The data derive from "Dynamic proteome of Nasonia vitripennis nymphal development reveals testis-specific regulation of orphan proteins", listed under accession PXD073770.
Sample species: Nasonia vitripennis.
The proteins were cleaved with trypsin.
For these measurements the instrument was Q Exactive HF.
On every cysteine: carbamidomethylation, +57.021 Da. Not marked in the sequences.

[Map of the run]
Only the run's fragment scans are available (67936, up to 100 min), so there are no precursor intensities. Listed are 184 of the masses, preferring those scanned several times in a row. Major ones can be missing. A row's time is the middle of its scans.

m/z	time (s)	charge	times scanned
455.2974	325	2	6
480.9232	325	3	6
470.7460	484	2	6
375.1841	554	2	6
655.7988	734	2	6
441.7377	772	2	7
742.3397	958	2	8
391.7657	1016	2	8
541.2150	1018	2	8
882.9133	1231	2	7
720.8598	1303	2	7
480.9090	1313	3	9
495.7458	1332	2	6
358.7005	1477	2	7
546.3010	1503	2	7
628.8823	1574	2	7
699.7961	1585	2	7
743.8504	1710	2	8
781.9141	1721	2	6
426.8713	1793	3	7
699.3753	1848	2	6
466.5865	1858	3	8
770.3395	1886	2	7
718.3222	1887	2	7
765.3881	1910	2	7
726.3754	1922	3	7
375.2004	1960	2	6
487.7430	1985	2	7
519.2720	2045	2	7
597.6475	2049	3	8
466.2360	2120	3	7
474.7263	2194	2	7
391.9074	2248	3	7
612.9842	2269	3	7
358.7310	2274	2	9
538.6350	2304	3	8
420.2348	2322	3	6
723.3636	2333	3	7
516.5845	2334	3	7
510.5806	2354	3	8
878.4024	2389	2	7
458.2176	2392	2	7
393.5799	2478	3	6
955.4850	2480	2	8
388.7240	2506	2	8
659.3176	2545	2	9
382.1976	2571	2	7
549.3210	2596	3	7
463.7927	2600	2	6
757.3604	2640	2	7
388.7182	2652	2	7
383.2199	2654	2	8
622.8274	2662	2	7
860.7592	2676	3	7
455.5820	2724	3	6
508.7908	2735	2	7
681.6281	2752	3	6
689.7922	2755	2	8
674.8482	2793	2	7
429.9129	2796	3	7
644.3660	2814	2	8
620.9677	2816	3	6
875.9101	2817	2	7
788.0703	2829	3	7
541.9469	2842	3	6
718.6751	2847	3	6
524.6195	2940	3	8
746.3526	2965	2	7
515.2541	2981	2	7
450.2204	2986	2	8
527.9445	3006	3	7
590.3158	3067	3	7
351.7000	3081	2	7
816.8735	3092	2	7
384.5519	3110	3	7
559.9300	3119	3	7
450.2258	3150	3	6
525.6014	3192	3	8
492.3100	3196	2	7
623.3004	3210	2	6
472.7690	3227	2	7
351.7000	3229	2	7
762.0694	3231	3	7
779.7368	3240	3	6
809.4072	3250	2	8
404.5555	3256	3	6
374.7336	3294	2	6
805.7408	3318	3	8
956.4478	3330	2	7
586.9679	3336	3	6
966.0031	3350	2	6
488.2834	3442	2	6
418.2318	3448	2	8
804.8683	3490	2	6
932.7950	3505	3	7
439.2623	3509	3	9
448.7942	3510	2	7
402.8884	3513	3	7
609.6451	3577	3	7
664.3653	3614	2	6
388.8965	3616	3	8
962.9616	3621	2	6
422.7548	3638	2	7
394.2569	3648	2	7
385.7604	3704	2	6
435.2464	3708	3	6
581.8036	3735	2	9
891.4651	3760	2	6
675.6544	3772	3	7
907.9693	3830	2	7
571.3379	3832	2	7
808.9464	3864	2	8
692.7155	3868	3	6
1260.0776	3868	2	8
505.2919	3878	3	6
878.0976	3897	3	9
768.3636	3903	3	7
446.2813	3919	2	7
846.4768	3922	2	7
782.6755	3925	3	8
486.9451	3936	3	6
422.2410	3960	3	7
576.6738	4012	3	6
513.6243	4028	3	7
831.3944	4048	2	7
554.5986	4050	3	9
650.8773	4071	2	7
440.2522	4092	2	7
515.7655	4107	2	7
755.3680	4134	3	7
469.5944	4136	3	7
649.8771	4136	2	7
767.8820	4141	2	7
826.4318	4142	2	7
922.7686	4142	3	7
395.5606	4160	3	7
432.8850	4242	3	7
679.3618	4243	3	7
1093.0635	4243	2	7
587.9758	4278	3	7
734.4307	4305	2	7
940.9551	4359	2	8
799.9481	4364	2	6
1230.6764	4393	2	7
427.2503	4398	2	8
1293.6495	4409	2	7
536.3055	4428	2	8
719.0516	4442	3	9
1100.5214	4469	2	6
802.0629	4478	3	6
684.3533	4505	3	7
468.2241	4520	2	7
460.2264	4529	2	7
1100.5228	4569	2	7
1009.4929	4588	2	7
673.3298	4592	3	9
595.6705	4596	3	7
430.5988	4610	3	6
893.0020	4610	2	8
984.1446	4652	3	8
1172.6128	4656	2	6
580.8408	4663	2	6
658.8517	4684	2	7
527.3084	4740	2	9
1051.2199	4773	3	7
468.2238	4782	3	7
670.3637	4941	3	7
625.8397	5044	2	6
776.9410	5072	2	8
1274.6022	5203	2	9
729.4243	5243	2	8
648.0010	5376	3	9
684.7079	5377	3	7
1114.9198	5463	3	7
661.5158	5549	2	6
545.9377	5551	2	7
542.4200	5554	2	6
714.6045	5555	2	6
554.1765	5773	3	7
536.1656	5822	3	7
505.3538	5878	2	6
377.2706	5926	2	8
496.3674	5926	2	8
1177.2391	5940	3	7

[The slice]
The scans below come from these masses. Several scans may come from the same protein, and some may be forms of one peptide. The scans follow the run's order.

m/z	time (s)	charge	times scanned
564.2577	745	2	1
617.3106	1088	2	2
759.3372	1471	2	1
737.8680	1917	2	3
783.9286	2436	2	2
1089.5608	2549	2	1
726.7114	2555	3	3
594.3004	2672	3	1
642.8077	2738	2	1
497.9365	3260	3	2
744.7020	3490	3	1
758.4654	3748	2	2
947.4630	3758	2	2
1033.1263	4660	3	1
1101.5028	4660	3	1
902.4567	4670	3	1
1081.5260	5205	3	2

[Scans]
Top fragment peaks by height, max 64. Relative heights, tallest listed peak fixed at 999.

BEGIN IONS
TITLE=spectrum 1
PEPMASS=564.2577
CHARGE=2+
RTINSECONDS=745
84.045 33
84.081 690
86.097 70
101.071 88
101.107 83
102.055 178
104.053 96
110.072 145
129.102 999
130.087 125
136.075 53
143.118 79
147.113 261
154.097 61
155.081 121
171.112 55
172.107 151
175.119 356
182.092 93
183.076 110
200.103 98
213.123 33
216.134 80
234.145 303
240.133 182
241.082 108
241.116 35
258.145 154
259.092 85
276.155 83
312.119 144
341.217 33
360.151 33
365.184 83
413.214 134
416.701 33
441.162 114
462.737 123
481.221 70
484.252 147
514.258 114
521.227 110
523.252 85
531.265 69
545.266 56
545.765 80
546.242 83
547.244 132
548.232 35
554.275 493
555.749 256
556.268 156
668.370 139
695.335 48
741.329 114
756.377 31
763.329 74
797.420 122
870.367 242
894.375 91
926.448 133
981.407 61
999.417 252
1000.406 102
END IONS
Match: KEESMSAMSK (firm, 99%)
Assigned peaks:
  147.113 y1
  234.145 y2
  365.184 y3
  523.252 y5
  741.329 y7
  870.367 y8
  999.417 y9
  258.145 b2
  763.329 b7
  894.375 b8
  981.407 b9
  129.102 y1-H2O
  130.087 y1-NH3
  216.134 y2-H2O
  240.133 b2-H2O
  241.116 b2-NH3
  101.107 a1
  555.749 precursor-NH3^2
  84.045 imm(E-H2O)
  84.081 imm(K-NH3)
  102.055 imm(E)
  104.053 imm(M)
Another precursor seems to contribute: QAEELAAHEK, 2+, precursor 563.28. Ions: b2 200.103, y2 276.155, y3 413.214, y4 484.252, y6 668.370, y7 797.420

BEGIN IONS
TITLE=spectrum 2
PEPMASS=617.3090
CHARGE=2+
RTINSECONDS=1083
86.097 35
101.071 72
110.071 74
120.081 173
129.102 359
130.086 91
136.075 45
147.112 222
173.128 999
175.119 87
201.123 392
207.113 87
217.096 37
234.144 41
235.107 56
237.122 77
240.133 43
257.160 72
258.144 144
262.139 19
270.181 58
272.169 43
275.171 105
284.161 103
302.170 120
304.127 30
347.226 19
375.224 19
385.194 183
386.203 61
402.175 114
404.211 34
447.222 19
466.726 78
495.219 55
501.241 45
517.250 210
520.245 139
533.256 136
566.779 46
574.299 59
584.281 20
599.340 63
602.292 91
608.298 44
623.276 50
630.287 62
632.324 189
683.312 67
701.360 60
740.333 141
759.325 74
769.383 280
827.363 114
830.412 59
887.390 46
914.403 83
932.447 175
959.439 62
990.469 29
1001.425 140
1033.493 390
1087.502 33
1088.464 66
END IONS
Match: TVTYHVEEQK (firm, 99%)
Assigned peaks:
  147.112 y1
  275.171 y2
  404.211 y3
  533.256 y4
  632.324 y5
  769.383 y6
  385.194 y6^2
  932.447 y7
  466.726 y7^2
  1033.493 y8
  517.250 y8^2
  566.779 y9^2
  201.123 b2
  302.170 b3
  602.292 b5
  701.360 b6
  959.439 b8
  1087.502 b9
  129.102 y1-H2O
  130.086 y1-NH3
  257.160 y2-H2O
  258.144 y2-NH3
  386.203 y3-H2O
  284.161 b3-H2O
  447.222 b4-H2O
  584.281 b5-H2O
  173.128 a2
  574.299 a5
  608.298 precursor-H2O^2
  402.175 internal TYH
  495.219 internal HVEE
  501.241 internal VTYH
  101.071 imm(Q)
  110.071 imm(H)
  136.075 imm(Y)

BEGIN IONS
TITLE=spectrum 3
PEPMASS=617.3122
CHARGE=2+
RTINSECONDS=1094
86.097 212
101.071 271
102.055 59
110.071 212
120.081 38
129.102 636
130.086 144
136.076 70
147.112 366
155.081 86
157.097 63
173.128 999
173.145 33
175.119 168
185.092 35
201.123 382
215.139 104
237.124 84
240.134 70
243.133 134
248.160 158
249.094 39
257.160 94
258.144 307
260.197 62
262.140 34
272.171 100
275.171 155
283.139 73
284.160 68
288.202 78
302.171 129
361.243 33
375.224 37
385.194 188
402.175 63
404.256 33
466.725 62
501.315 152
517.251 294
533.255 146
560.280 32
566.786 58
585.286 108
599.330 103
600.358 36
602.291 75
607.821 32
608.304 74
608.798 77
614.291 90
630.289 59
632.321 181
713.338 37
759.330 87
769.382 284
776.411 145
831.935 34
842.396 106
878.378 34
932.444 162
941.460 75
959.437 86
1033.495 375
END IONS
The same precursor as scan 2 and at about the same time. Recurring here: scan 2's y5, y6, y6^2, y7, y7^2, y8, y8^2 and y9^2.
Match: TVTYHVEEQK (firm, 99%)
Assigned peaks:
  147.112 y1
  275.171 y2
  533.255 y4
  632.321 y5
  769.382 y6
  385.194 y6^2
  932.444 y7
  466.725 y7^2
  1033.495 y8
  517.251 y8^2
  566.786 y9^2
  201.123 b2
  302.171 b3
  602.291 b5
  959.437 b8
  129.102 y1-H2O
  130.086 y1-NH3
  257.160 y2-H2O
  258.144 y2-NH3
  284.160 b3-H2O
  173.128 a2
  608.304 precursor-H2O^2
  608.798 precursor-NH3^2
  402.175 internal TYH
  101.071 imm(Q)
  102.055 imm(E)
  110.071 imm(H)
  136.076 imm(Y)

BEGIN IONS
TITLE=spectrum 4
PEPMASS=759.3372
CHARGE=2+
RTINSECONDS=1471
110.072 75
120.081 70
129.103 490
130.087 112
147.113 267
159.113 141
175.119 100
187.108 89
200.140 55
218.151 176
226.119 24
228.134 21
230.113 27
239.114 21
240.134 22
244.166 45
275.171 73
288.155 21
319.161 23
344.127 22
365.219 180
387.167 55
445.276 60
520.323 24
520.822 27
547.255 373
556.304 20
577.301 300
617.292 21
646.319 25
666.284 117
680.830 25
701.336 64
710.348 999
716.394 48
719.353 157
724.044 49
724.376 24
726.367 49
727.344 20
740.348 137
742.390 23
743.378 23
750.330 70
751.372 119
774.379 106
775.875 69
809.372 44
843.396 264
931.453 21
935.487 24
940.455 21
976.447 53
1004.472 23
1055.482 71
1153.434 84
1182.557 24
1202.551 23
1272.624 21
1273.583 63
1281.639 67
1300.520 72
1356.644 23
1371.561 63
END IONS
Match: SVTQSRDS[+79.9663]PDFAK (firm, 99%)
Assigned peaks:
  147.113 y1
  218.151 y2
  365.219 y3
  577.301 y5
  666.284 y11^2
  187.108 b2
  288.155 b3
  774.379 b7
  1300.520 b11
  1371.561 b12
  129.103 y1-H2O
  130.087 y1-NH3
  200.140 y2-H2O
  646.319 y6-H3PO4
  1004.472 y9-H3PO4
  617.292 y11-H3PO4^2
  843.396 b8-H3PO4
  940.455 b9-H3PO4
  1055.482 b10-H3PO4
  1202.551 b11-H3PO4
  1273.583 b12-H3PO4
  159.113 a2
  710.348 precursor-H3PO4^2
  750.330 precursor-H2O^2
  230.113 internal TQ
  120.081 imm(F)

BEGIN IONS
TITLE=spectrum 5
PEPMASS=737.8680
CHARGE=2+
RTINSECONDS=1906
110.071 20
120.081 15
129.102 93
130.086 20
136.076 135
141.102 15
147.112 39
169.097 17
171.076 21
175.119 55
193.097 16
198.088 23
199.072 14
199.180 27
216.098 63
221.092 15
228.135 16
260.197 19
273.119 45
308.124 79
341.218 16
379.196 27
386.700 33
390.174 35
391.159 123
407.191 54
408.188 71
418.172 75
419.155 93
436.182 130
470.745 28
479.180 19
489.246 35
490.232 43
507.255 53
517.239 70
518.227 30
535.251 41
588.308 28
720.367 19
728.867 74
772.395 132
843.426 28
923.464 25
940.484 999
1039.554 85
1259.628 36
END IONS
Match: QSGYVPAPSPTTNR (firm, 99%)
Assigned peaks:
  175.119 y1
  588.308 y5
  772.395 y7
  386.700 y7^2
  843.426 y8
  940.484 y9
  470.745 y9^2
  1039.554 y10
  1259.628 y12
  216.098 b2
  273.119 b3
  436.182 b4
  535.251 b5
  923.464 y9-NH3
  198.088 b2-H2O
  199.072 b2-NH3
  418.172 b4-H2O
  419.155 b4-NH3
  517.239 b5-H2O
  518.227 b5-NH3
  408.188 a4
  507.255 a5
  728.867 precursor-H2O^2
  141.102 internal PA-CO
  169.097 internal PA
  193.097 internal GY-CO
  221.092 internal GY
  308.124 internal SGY
  407.191 internal SGYV
  136.076 imm(Y)

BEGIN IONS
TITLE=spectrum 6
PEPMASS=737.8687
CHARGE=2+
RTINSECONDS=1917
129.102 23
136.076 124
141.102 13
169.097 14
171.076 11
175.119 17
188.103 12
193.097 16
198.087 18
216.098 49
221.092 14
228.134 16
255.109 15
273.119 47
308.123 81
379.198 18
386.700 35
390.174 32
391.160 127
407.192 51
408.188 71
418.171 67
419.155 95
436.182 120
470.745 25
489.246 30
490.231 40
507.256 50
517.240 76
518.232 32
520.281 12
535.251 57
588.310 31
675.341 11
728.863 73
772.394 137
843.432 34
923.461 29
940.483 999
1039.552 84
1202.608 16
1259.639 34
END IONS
The same precursor as scan 5 and at about the same time. Shared peaks include scan 5's y5, y7, y7^2, y8, y9, y9^2, y10 and y12.
Match: QSGYVPAPSPTTNR (firm, 99%)
Assigned peaks:
  175.119 y1
  588.310 y5
  675.341 y6
  772.394 y7
  386.700 y7^2
  843.432 y8
  940.483 y9
  470.745 y9^2
  1039.552 y10
  520.281 y10^2
  1202.608 y11
  1259.639 y12
  216.098 b2
  273.119 b3
  436.182 b4
  535.251 b5
  923.461 y9-NH3
  198.087 b2-H2O
  255.109 b3-H2O
  418.171 b4-H2O
  419.155 b4-NH3
  517.240 b5-H2O
  188.103 a2
  408.188 a4
  507.256 a5
  728.863 precursor-H2O^2
  141.102 internal PA-CO
  169.097 internal PA
  193.097 internal GY-CO
  221.092 internal GY
  308.123 internal SGY
  407.192 internal SGYV
  136.076 imm(Y)

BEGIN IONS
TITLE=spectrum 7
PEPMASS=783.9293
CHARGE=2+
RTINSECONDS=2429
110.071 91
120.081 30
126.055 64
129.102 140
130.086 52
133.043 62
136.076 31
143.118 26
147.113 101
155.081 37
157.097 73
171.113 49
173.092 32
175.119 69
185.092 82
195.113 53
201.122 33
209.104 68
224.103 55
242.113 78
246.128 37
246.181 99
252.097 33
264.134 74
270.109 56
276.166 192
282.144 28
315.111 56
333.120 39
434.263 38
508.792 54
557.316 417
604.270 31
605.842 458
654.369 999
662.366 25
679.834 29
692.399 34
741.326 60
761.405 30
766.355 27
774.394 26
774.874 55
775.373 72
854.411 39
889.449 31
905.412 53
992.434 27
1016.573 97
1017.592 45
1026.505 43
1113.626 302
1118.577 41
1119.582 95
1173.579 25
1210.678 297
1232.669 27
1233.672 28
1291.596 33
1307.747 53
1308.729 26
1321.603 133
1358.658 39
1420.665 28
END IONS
Match: ATSPPPPQVTTTITR (firm, 99%)
Assigned peaks:
  175.119 y1
  276.166 y2
  692.399 y6
  1016.573 y9
  508.792 y9^2
  1113.626 y10
  557.316 y10^2
  1210.678 y11
  605.842 y11^2
  654.369 y12^2
  173.092 b2
  155.081 b2-H2O
  242.113 b3-H2O
  157.097 internal SP-CO
  185.092 internal SP
  195.113 internal PP
  201.122 internal VT
  264.134 internal SPP-H2O
  282.144 internal SPP

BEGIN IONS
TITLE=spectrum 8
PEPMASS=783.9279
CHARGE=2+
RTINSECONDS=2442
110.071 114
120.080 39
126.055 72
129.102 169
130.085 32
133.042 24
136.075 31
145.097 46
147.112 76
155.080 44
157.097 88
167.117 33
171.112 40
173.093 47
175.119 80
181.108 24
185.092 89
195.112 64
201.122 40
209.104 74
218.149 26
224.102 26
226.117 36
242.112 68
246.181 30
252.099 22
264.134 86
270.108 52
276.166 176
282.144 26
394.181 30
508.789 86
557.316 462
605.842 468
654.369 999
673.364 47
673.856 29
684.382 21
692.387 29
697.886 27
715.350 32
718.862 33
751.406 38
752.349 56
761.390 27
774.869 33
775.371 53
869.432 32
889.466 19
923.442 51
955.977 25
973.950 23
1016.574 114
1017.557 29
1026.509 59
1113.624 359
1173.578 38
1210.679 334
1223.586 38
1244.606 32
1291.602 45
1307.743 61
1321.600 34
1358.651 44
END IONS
The same precursor as scan 7 and at about the same time. Shared peaks include that scan's y6, y9, y9^2, y10, y10^2, y11, y11^2 and y12^2.
Match: ATSPPPPQVTTTITR (firm, 99%)
Assigned peaks:
  175.119 y1
  276.166 y2
  692.387 y6
  1016.574 y9
  508.789 y9^2
  1113.624 y10
  557.316 y10^2
  1210.679 y11
  605.842 y11^2
  654.369 y12^2
  697.886 y13^2
  173.093 b2
  155.080 b2-H2O
  242.112 b3-H2O
  145.097 a2
  157.097 internal SP-CO
  167.117 internal PP-CO
  185.092 internal SP
  195.112 internal PP
  201.122 internal VT
  226.117 internal PQ
  264.134 internal SPP-H2O
  282.144 internal SPP

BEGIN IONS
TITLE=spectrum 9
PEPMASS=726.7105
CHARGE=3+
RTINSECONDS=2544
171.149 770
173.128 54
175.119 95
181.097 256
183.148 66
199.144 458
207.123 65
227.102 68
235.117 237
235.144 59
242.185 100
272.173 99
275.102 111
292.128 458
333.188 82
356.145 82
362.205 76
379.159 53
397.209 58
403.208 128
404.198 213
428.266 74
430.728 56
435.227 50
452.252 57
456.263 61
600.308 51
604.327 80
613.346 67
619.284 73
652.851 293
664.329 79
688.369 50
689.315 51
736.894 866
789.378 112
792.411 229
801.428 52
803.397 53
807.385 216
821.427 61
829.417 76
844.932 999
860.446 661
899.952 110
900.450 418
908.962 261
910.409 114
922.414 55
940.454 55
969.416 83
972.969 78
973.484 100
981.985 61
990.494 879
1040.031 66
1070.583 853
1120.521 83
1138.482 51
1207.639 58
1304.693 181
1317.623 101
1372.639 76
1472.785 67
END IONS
Match: VVYQSEPAPHPIPVTTEGTR (firm, 99%)
Assigned peaks:
  175.119 y1
  333.188 y3
  664.329 y6
  860.446 y8
  430.728 y8^2
  1070.583 y10
  1207.639 y11
  604.327 y11^2
  1304.693 y12
  652.851 y12^2
  688.369 y13^2
  1472.785 y14
  736.894 y14^2
  844.932 y16^2
  908.962 y17^2
  990.494 y18^2
  1040.031 y19^2
  199.144 b2
  362.205 b3
  803.397 b7
  792.411 y15-H2O^2
  899.952 y17-H2O^2
  900.450 y17-NH3^2
  981.985 y18-NH3^2
  689.315 b6-NH3
  171.149 a2
  207.123 internal PH-CO
  227.102 internal EP
  235.117 internal PH
  292.128 internal YQ
  379.159 internal YQS
  403.208 internal PAPH
  613.346 internal PAPHPI

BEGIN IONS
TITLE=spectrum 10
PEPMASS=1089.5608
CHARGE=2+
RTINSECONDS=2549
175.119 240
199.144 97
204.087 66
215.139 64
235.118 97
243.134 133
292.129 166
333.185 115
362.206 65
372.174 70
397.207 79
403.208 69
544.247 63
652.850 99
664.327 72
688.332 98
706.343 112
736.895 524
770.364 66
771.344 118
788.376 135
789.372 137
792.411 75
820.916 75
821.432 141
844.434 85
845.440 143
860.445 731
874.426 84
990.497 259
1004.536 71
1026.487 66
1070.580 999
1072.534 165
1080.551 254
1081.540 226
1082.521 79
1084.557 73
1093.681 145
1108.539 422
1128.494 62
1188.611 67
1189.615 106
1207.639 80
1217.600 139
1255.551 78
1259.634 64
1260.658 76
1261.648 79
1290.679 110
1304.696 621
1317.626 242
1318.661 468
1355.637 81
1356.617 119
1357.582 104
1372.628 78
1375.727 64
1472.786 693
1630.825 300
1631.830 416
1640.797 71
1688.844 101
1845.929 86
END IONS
The same neutral mass as scan 9, at another charge and at about the same time. The peaks in common include that scan's y8, y10, y11, y12, y12^2, y14, y14^2 and y18^2.
Match: VVYQSEPAPHPIPVTTEGTR (firm, 99%)
Assigned peaks:
  175.119 y1
  333.185 y3
  664.327 y6
  860.445 y8
  1070.580 y10
  1207.639 y11
  1304.696 y12
  652.850 y12^2
  1375.727 y13
  1472.786 y14
  736.895 y14^2
  1688.844 y16
  990.497 y18^2
  199.144 b2
  362.206 b3
  706.343 b6
  874.426 b8
  1108.539 b10
  1318.661 b12
  1845.929 b17
  1189.615 y11-H2O
  792.411 y15-H2O^2
  688.332 b6-H2O
  1290.679 a12
  1080.551 precursor-H2O^2
  235.118 internal PH
  292.129 internal YQ
  403.208 internal PAPH

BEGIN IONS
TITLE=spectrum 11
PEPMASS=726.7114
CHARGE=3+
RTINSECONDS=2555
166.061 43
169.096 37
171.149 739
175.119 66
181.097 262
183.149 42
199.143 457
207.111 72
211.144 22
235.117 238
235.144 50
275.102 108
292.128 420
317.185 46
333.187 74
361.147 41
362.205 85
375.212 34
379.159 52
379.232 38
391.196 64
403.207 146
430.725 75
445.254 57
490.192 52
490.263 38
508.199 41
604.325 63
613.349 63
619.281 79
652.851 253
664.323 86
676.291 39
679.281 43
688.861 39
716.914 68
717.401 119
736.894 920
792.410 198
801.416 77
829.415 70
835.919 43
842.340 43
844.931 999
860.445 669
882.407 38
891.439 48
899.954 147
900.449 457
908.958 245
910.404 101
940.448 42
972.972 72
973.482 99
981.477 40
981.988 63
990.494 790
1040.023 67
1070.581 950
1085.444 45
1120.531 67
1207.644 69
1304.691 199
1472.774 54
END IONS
The same precursor as scan 9 and at about the same time. Recurring here: scan 9's y12, y12^2, y14, y14^2, y16^2, y17^2, y18^2 and y19^2.
Match: VVYQSEPAPHPIPVTTEGTR (firm, 99%)
Assigned peaks:
  175.119 y1
  333.187 y3
  664.323 y6
  860.445 y8
  430.725 y8^2
  1070.581 y10
  1207.644 y11
  604.325 y11^2
  1304.691 y12
  652.851 y12^2
  1472.774 y14
  736.894 y14^2
  801.416 y15^2
  844.931 y16^2
  908.958 y17^2
  990.494 y18^2
  1040.023 y19^2
  199.143 b2
  362.205 b3
  490.263 b4
  792.410 y15-H2O^2
  835.919 y16-H2O^2
  899.954 y17-H2O^2
  900.449 y17-NH3^2
  981.477 y18-H2O^2
  981.988 y18-NH3^2
  171.149 a2
  169.096 internal PA
  183.149 internal PI-CO
  211.144 internal PI
  235.117 internal PH
  292.128 internal YQ
  361.147 internal YQS-H2O
  379.159 internal YQS
  391.196 internal VYQ
  403.207 internal PAPH
  445.254 internal PHPI
  508.199 internal YQSE

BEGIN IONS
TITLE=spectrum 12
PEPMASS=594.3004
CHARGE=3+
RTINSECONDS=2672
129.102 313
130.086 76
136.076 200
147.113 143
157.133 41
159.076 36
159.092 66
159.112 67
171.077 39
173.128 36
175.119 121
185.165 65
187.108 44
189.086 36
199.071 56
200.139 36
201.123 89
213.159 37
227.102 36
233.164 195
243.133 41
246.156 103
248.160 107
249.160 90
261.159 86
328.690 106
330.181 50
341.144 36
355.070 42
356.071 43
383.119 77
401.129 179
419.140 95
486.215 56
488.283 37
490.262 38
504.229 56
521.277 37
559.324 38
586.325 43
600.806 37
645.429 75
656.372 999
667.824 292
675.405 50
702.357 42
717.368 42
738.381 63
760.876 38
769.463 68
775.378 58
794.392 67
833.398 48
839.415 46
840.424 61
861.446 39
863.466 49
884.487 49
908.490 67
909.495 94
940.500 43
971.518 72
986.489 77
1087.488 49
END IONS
Match: FLSVPENSISKDTDTK (good, 90%)
Assigned peaks:
  147.113 y1
  248.160 y2
  794.392 y7
  667.824 y12^2
  760.876 y14^2
  261.159 b2
  129.102 y1-H2O
  130.086 y1-NH3
  330.181 b3-H2O
  233.164 a2

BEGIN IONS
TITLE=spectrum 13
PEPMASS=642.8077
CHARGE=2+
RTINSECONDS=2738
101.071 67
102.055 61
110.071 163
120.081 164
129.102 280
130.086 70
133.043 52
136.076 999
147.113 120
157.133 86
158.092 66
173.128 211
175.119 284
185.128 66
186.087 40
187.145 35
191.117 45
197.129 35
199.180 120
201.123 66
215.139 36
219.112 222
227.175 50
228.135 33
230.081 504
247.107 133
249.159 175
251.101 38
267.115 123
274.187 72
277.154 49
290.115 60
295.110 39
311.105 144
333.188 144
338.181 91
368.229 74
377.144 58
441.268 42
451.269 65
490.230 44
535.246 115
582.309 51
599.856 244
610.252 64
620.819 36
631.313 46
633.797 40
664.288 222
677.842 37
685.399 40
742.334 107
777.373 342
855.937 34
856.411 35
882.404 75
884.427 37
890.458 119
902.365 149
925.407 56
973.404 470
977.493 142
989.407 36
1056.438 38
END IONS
Match: GSYSLLESDGTR (firm, 99%)
Assigned peaks:
  175.119 y1
  333.188 y3
  535.246 y5
  664.288 y6
  777.373 y7
  890.458 y8
  977.493 y9
  158.092 y1-NH3
  290.115 b3-H2O
  377.144 b4-H2O
  490.230 b5-H2O
  633.797 precursor-H2O^2
  102.055 imm(E)
  136.076 imm(Y)

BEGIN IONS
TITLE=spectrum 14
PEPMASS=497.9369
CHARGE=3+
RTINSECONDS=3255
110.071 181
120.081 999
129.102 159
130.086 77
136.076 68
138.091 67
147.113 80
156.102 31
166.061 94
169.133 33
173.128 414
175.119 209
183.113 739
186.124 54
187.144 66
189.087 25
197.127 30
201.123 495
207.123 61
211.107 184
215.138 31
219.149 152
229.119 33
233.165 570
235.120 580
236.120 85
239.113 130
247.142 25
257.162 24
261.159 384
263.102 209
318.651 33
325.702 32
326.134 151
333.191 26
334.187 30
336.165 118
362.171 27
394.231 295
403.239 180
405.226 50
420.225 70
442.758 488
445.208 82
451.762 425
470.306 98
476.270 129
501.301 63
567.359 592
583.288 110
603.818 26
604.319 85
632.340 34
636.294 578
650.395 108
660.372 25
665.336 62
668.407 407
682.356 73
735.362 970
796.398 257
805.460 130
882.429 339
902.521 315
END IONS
Match: EVDFVPHTPPVVR (firm, 99%)
Assigned peaks:
  175.119 y1
  470.306 y4
  567.359 y5
  668.407 y6
  805.460 y7
  403.239 y7^2
  902.521 y8
  451.762 y8^2
  501.301 y9^2
  632.340 y11^2
  229.119 b2
  257.162 y2-NH3
  650.395 y6-H2O
  325.702 y6-H2O^2
  394.231 y7-H2O^2
  442.758 y8-H2O^2
  211.107 b2-H2O
  326.134 b3-H2O
  201.123 a2
  169.133 internal VP-CO
  197.127 internal VP
  207.123 internal PH-CO
  219.149 internal FV-CO
  235.120 internal PH
  239.113 internal HT
  247.142 internal FV
  263.102 internal DF
  334.187 internal VPH
  336.165 internal PHT
  362.171 internal VDF
  110.071 imm(H)
  120.081 imm(F)

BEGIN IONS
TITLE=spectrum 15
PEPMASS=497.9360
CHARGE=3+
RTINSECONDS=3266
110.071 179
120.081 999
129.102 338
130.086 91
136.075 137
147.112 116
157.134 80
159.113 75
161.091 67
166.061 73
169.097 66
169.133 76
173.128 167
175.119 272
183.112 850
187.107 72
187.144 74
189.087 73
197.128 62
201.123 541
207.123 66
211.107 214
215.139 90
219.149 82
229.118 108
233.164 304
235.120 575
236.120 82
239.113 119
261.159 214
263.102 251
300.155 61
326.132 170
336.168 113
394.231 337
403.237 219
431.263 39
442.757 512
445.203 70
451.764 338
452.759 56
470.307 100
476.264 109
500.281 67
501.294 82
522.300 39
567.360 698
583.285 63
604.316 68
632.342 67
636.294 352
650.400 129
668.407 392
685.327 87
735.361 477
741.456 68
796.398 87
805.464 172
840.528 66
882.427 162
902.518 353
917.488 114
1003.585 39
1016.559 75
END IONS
The same precursor as scan 14 and at about the same time. Shared peaks include scan 14's y5, y6, y7, y7^2, y8, y8^2, y9^2 and y11^2.
Match: EVDFVPHTPPVVR (firm, 99%)
Assigned peaks:
  175.119 y1
  470.307 y4
  567.360 y5
  668.407 y6
  805.464 y7
  403.237 y7^2
  902.518 y8
  451.764 y8^2
  501.294 y9^2
  632.342 y11^2
  229.118 b2
  650.400 y6-H2O
  394.231 y7-H2O^2
  442.757 y8-H2O^2
  211.107 b2-H2O
  326.132 b3-H2O
  201.123 a2
  169.133 internal VP-CO
  197.128 internal VP
  207.123 internal PH-CO
  235.120 internal PH
  239.113 internal HT
  263.102 internal DF
  336.168 internal PHT
  110.071 imm(H)
  120.081 imm(F)

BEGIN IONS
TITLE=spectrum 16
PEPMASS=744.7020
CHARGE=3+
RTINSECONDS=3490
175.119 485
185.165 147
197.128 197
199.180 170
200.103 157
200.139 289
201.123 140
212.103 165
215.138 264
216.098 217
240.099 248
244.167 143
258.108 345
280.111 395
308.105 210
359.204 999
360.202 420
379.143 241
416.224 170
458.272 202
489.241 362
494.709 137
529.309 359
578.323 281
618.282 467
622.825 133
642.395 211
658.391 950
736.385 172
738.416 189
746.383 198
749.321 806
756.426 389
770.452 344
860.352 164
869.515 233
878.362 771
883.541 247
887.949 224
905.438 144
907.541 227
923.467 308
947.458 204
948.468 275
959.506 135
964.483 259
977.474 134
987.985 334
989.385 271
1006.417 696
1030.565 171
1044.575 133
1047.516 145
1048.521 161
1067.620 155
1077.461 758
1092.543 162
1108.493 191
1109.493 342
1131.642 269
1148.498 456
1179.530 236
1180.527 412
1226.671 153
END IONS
Match: STAKPGLTLSQAAQEMEEANR (firm, 99%)
Assigned peaks:
  175.119 y1
  360.202 y3
  489.241 y4
  618.282 y5
  749.321 y6
  878.362 y7
  1006.417 y8
  1077.461 y9
  1148.498 y10
  756.426 b8
  869.515 b9
  578.323 b12^2
  1226.671 b13
  860.352 y7-H2O
  989.385 y8-NH3
  494.709 y8-H2O^2
  738.416 b8-H2O

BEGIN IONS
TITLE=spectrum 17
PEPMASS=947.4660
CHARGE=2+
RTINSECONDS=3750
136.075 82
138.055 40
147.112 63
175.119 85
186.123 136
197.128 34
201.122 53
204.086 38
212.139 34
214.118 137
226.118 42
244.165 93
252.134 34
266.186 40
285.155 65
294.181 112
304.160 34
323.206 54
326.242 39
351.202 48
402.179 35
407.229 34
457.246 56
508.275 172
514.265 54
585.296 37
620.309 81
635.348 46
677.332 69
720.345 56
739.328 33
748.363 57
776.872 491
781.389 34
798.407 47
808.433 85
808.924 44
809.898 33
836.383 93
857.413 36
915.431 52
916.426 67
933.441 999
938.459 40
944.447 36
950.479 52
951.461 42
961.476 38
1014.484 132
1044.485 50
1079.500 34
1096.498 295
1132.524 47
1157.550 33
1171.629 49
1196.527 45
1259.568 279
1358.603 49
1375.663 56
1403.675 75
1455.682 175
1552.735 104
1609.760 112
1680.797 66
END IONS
Match: NVAGPPVYYPPGSGEFSR (good, 90%)
Assigned peaks:
  175.119 y1
  739.328 y7
  836.383 y8
  933.441 y9
  1096.498 y10
  1259.568 y11
  1455.682 y13
  1552.735 y14
  776.872 y14^2
  1609.760 y15
  1680.797 y16
  214.118 b2
  285.155 b3
  635.348 b7
  798.407 b8
  961.476 b9
  915.431 y9-H2O
  781.389 b8-NH3
  944.447 b9-NH3
  186.123 a2
  938.459 precursor-H2O^2
  197.128 internal PV
  226.118 internal AGP
  252.134 internal GPP
  294.181 internal PPV
  351.202 internal GPPV
  457.246 internal PPVY
  620.309 internal PPVYY
  136.075 imm(Y)

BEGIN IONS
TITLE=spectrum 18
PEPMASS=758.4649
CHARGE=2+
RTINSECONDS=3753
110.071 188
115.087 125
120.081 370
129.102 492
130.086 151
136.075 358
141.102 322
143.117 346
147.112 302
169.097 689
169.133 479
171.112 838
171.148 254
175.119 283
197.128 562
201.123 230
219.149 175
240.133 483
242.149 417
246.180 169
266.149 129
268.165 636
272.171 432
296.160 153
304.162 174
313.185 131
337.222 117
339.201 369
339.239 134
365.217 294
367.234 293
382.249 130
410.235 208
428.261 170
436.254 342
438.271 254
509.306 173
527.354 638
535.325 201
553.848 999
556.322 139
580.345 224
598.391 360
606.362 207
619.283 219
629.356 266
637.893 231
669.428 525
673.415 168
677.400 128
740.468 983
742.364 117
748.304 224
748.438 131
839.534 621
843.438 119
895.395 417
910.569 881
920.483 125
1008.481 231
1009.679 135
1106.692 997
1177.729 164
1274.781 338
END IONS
Match: AVAPAPVAVAAAPAIVK (firm, 99%)
Assigned peaks:
  147.112 y1
  246.180 y2
  527.354 y5
  598.391 y6
  669.428 y7
  740.468 y8
  839.534 y9
  910.569 y10
  1106.692 y12
  553.848 y12^2
  1177.729 y13
  1274.781 y14
  637.893 y14^2
  673.415 y15^2
  171.112 b2
  242.149 b3
  339.201 b4
  410.235 b5
  606.362 b7
  677.400 b8
  129.102 y1-H2O
  130.086 y1-NH3
  143.117 a2
  141.102 internal AP-CO
  169.097 internal AP
  169.133 internal PV-CO
  197.128 internal PV
  240.133 internal APA
  266.149 internal PAP
  268.165 internal VAP
  313.185 internal AVAA
  365.217 internal PAPV
  367.234 internal PVAV
  436.254 internal PAPVA
  438.271 internal PVAVA
  509.306 internal PVAVAA
  535.325 internal PAPVAV

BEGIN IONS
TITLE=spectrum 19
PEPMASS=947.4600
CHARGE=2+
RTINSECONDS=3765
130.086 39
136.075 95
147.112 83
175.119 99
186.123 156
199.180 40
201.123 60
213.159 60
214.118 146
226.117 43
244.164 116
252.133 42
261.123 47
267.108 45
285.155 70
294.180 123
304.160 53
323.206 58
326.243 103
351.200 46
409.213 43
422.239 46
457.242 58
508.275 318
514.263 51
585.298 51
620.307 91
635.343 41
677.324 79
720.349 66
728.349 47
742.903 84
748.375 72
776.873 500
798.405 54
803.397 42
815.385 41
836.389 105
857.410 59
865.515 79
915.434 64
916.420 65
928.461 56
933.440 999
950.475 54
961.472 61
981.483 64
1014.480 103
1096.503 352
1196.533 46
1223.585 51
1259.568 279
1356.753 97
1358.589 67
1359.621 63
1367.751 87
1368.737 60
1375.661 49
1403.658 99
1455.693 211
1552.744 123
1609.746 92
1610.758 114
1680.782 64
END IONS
Same precursor as scan 17 and at about the same time. The peaks in common include scan 17's y9, y10, y11, y13, y14, y14^2, y15 and y16.
Match: NVAGPPVYYPPGSGEFSR (firm, 99%)
Assigned peaks:
  175.119 y1
  409.213 y3
  836.389 y8
  933.440 y9
  1096.503 y10
  1259.568 y11
  1455.693 y13
  728.349 y13^2
  1552.744 y14
  776.873 y14^2
  1609.746 y15
  1680.782 y16
  214.118 b2
  285.155 b3
  635.343 b7
  798.405 b8
  961.472 b9
  915.434 y9-H2O
  916.420 y9-NH3
  186.123 a2
  226.117 internal AGP
  252.133 internal GPP
  261.123 internal YP
  294.180 internal PPV
  351.200 internal GPPV
  457.242 internal PPVY
  620.307 internal PPVYY
  136.075 imm(Y)
  1610.758 y15+i

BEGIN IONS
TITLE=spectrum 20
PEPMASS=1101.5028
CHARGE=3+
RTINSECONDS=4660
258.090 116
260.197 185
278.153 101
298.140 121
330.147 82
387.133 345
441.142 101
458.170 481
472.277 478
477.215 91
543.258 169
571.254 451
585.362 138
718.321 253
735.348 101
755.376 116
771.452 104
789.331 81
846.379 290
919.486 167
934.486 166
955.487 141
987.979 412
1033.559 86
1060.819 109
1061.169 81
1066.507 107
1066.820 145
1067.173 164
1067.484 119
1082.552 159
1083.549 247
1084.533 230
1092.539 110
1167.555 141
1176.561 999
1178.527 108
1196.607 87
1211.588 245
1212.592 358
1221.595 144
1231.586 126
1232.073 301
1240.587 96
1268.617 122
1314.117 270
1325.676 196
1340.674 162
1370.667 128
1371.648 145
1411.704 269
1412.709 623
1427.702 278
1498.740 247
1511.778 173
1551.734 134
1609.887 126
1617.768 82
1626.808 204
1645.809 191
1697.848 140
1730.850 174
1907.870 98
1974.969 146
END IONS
Match: unassigned
Several fragments fit a peptide of similar m/z: KVPTMFASGSYVYGELPDLK, 2+, precursor 1101.56. Ions: y2 260.197, y4 472.277, y5 585.362, y8 934.486, y9 1033.559, y12 1340.674, y13 1427.702, y14 1498.740, b15 1617.768, y15 1645.809, b16 1730.850

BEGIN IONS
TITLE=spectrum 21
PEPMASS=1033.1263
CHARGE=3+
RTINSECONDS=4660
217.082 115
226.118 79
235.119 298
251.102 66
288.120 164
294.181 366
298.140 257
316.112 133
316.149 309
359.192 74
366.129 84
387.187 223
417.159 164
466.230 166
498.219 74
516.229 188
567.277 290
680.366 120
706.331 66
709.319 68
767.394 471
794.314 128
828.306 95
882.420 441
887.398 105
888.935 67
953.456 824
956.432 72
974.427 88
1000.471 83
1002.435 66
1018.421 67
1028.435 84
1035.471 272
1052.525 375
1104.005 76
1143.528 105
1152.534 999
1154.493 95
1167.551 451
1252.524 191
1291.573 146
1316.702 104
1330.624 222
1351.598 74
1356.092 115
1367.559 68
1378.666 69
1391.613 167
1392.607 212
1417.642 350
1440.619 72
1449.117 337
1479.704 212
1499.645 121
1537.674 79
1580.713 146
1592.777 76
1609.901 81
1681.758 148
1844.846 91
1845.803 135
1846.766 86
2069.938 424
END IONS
Match: VTDAEYDPHPQYTYSYDVADSLTGDFK (firm, 99%)
Assigned peaks:
  294.181 y2
  466.230 y4
  567.277 y5
  680.366 y6
  767.394 y7
  882.420 y8
  953.456 y9
  1052.525 y10
  1167.551 y11
  1330.624 y12
  1417.642 y13
  1580.713 y14
  1681.758 y15
  2069.938 y18
  1035.471 y18^2
  1104.005 y19^2
  1152.534 y20^2
  1291.573 y22^2
  1356.092 y23^2
  1391.613 y24^2
  1449.117 y25^2
  1499.645 y26^2
  316.149 b3
  387.187 b4
  516.229 b5
  794.314 b7
  1028.435 b9
  1143.528 y20-H2O^2
  1440.619 y25-NH3^2
  298.140 b3-H2O
  498.219 b5-H2O
  359.192 a4
  217.082 internal TD
  226.118 internal PQ
  235.119 internal PH
  251.102 internal YS
  288.120 internal TDA
  316.112 internal DAE
  366.129 internal SYD
  417.159 internal TDAE

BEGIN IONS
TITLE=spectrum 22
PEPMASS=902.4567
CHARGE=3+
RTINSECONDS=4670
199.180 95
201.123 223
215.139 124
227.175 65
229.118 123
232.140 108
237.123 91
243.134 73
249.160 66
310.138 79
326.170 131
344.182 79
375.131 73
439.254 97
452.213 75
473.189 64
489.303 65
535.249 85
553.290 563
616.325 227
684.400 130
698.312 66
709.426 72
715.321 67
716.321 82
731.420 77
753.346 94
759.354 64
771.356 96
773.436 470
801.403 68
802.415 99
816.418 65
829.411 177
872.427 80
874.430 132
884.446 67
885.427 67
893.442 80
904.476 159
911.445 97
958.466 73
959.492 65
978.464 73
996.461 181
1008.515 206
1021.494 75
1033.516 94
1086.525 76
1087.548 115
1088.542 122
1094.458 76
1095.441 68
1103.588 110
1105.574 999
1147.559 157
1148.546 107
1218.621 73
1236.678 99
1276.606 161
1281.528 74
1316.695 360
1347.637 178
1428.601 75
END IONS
Match: TYTYELPGAPETYLPPSSTTTSISK as its M+1 isotope (tentative, 60%)
Assigned peaks:
  1008.515 y10
  1105.574 y11
  553.290 y11^2
  1088.542 y21^2
  771.356 b6
  996.461 b9
  893.442 y9-H2O
  1087.548 y11-H2O
  753.346 b6-H2O
  978.464 b9-H2O
  237.123 a2
  452.213 internal PGAPE

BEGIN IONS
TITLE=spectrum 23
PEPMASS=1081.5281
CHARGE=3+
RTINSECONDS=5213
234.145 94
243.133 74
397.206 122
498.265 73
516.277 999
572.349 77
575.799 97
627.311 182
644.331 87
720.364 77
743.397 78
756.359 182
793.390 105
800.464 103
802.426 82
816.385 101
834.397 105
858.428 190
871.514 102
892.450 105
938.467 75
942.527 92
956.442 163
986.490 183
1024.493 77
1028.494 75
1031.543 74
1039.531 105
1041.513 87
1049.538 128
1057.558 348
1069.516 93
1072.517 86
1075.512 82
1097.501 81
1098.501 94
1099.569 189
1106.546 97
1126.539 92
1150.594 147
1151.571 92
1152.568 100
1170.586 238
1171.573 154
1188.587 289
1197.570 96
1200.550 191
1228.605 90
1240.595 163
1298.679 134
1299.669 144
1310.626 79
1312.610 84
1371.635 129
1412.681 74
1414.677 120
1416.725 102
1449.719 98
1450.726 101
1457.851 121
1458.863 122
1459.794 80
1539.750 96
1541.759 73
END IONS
Match: YVSTGPAGTPSGIPGLEMLDAELQDVQPGQSK (good, 90%)
Assigned peaks:
  234.145 y2
  516.277 y5
  644.331 y6
  743.397 y7
  858.428 y8
  986.490 y9
  1099.569 y10
  1228.605 y11
  1299.669 y12
  1414.677 y13
  834.397 b9
  1075.512 b12
  1188.587 b13
  498.265 y5-H2O
  627.311 y6-NH3
  816.385 b9-H2O
  1170.586 b13-H2O
  397.206 internal PGLE

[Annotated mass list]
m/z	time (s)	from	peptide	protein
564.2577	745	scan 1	KEESMSAMSK	Uncharacterized protein (A0A7M7HCJ7)
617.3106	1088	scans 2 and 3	TVTYHVEEQK	Uncharacterized protein (A0A7M7HCJ7)
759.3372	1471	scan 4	SVTQSRDS[+79.9663]PDFAK	Uncharacterized protein (A0A7M7HCJ7)
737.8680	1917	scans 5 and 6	QSGYVPAPSPTTNR	Uncharacterized protein (A0A7M7HCJ7)
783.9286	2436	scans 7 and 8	ATSPPPPQVTTTITR	Uncharacterized protein (A0A7M7HCJ7)
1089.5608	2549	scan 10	VVYQSEPAPHPIPVTTEGTR	Uncharacterized protein (A0A7M7HCJ7)
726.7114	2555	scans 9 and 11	VVYQSEPAPHPIPVTTEGTR	Uncharacterized protein (A0A7M7HCJ7)
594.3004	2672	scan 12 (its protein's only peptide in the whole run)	FLSVPENSISKDTDTK	MRH domain-containing protein (A0A7M7IQ44) (rests on one peptide)
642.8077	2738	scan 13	GSYSLLESDGTR	Uncharacterized protein (A0A7M7QGX3)
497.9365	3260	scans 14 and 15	EVDFVPHTPPVVR	Uncharacterized protein (A0A7M7HCJ7)
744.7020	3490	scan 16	STAKPGLTLSQAAQEMEEANR	RanBD1 domain-containing protein (A0A7M7HC47)
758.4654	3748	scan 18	AVAPAPVAVAAAPAIVK	Uncharacterized protein (A0A7M7QGX3)
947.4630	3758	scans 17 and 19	NVAGPPVYYPPGSGEFSR	Uncharacterized protein (A0A7M7HCJ7)
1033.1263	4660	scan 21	VTDAEYDPHPQYTYSYDVADSLTGDFK	Uncharacterized protein (A0A7M7QGX3)
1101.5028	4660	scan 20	unknown	-
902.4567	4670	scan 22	TYTYELPGAPETYLPPSSTTTSISK as its M+1 isotope (uncertain)	Uncharacterized protein (A0A7M7HCJ7), if the peptide is right
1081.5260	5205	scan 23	YVSTGPAGTPSGIPGLEMLDAELQDVQPGQSK	Uncharacterized protein (A0A7M7HCJ7)

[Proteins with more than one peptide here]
- Scans 1, 2, 3, 4, 5, 6, 7, 8, 9, 10, 11, 14, 15, 17, 19 and 23: 9 peptides of Uncharacterized protein (A0A7M7HCJ7). These scans cover residues 100-131, 185-197, 334-357, 373-387, 417-436, 534-546 and 549-576 of its 622 residues. Scan 22 may belong here too.
- Scans 13, 18 and 21: 3 peptides of Uncharacterized protein (100122638, A0A7M7QGX3). These scans cover residues 72-98, 111-122 and 150-166 of its 256 residues.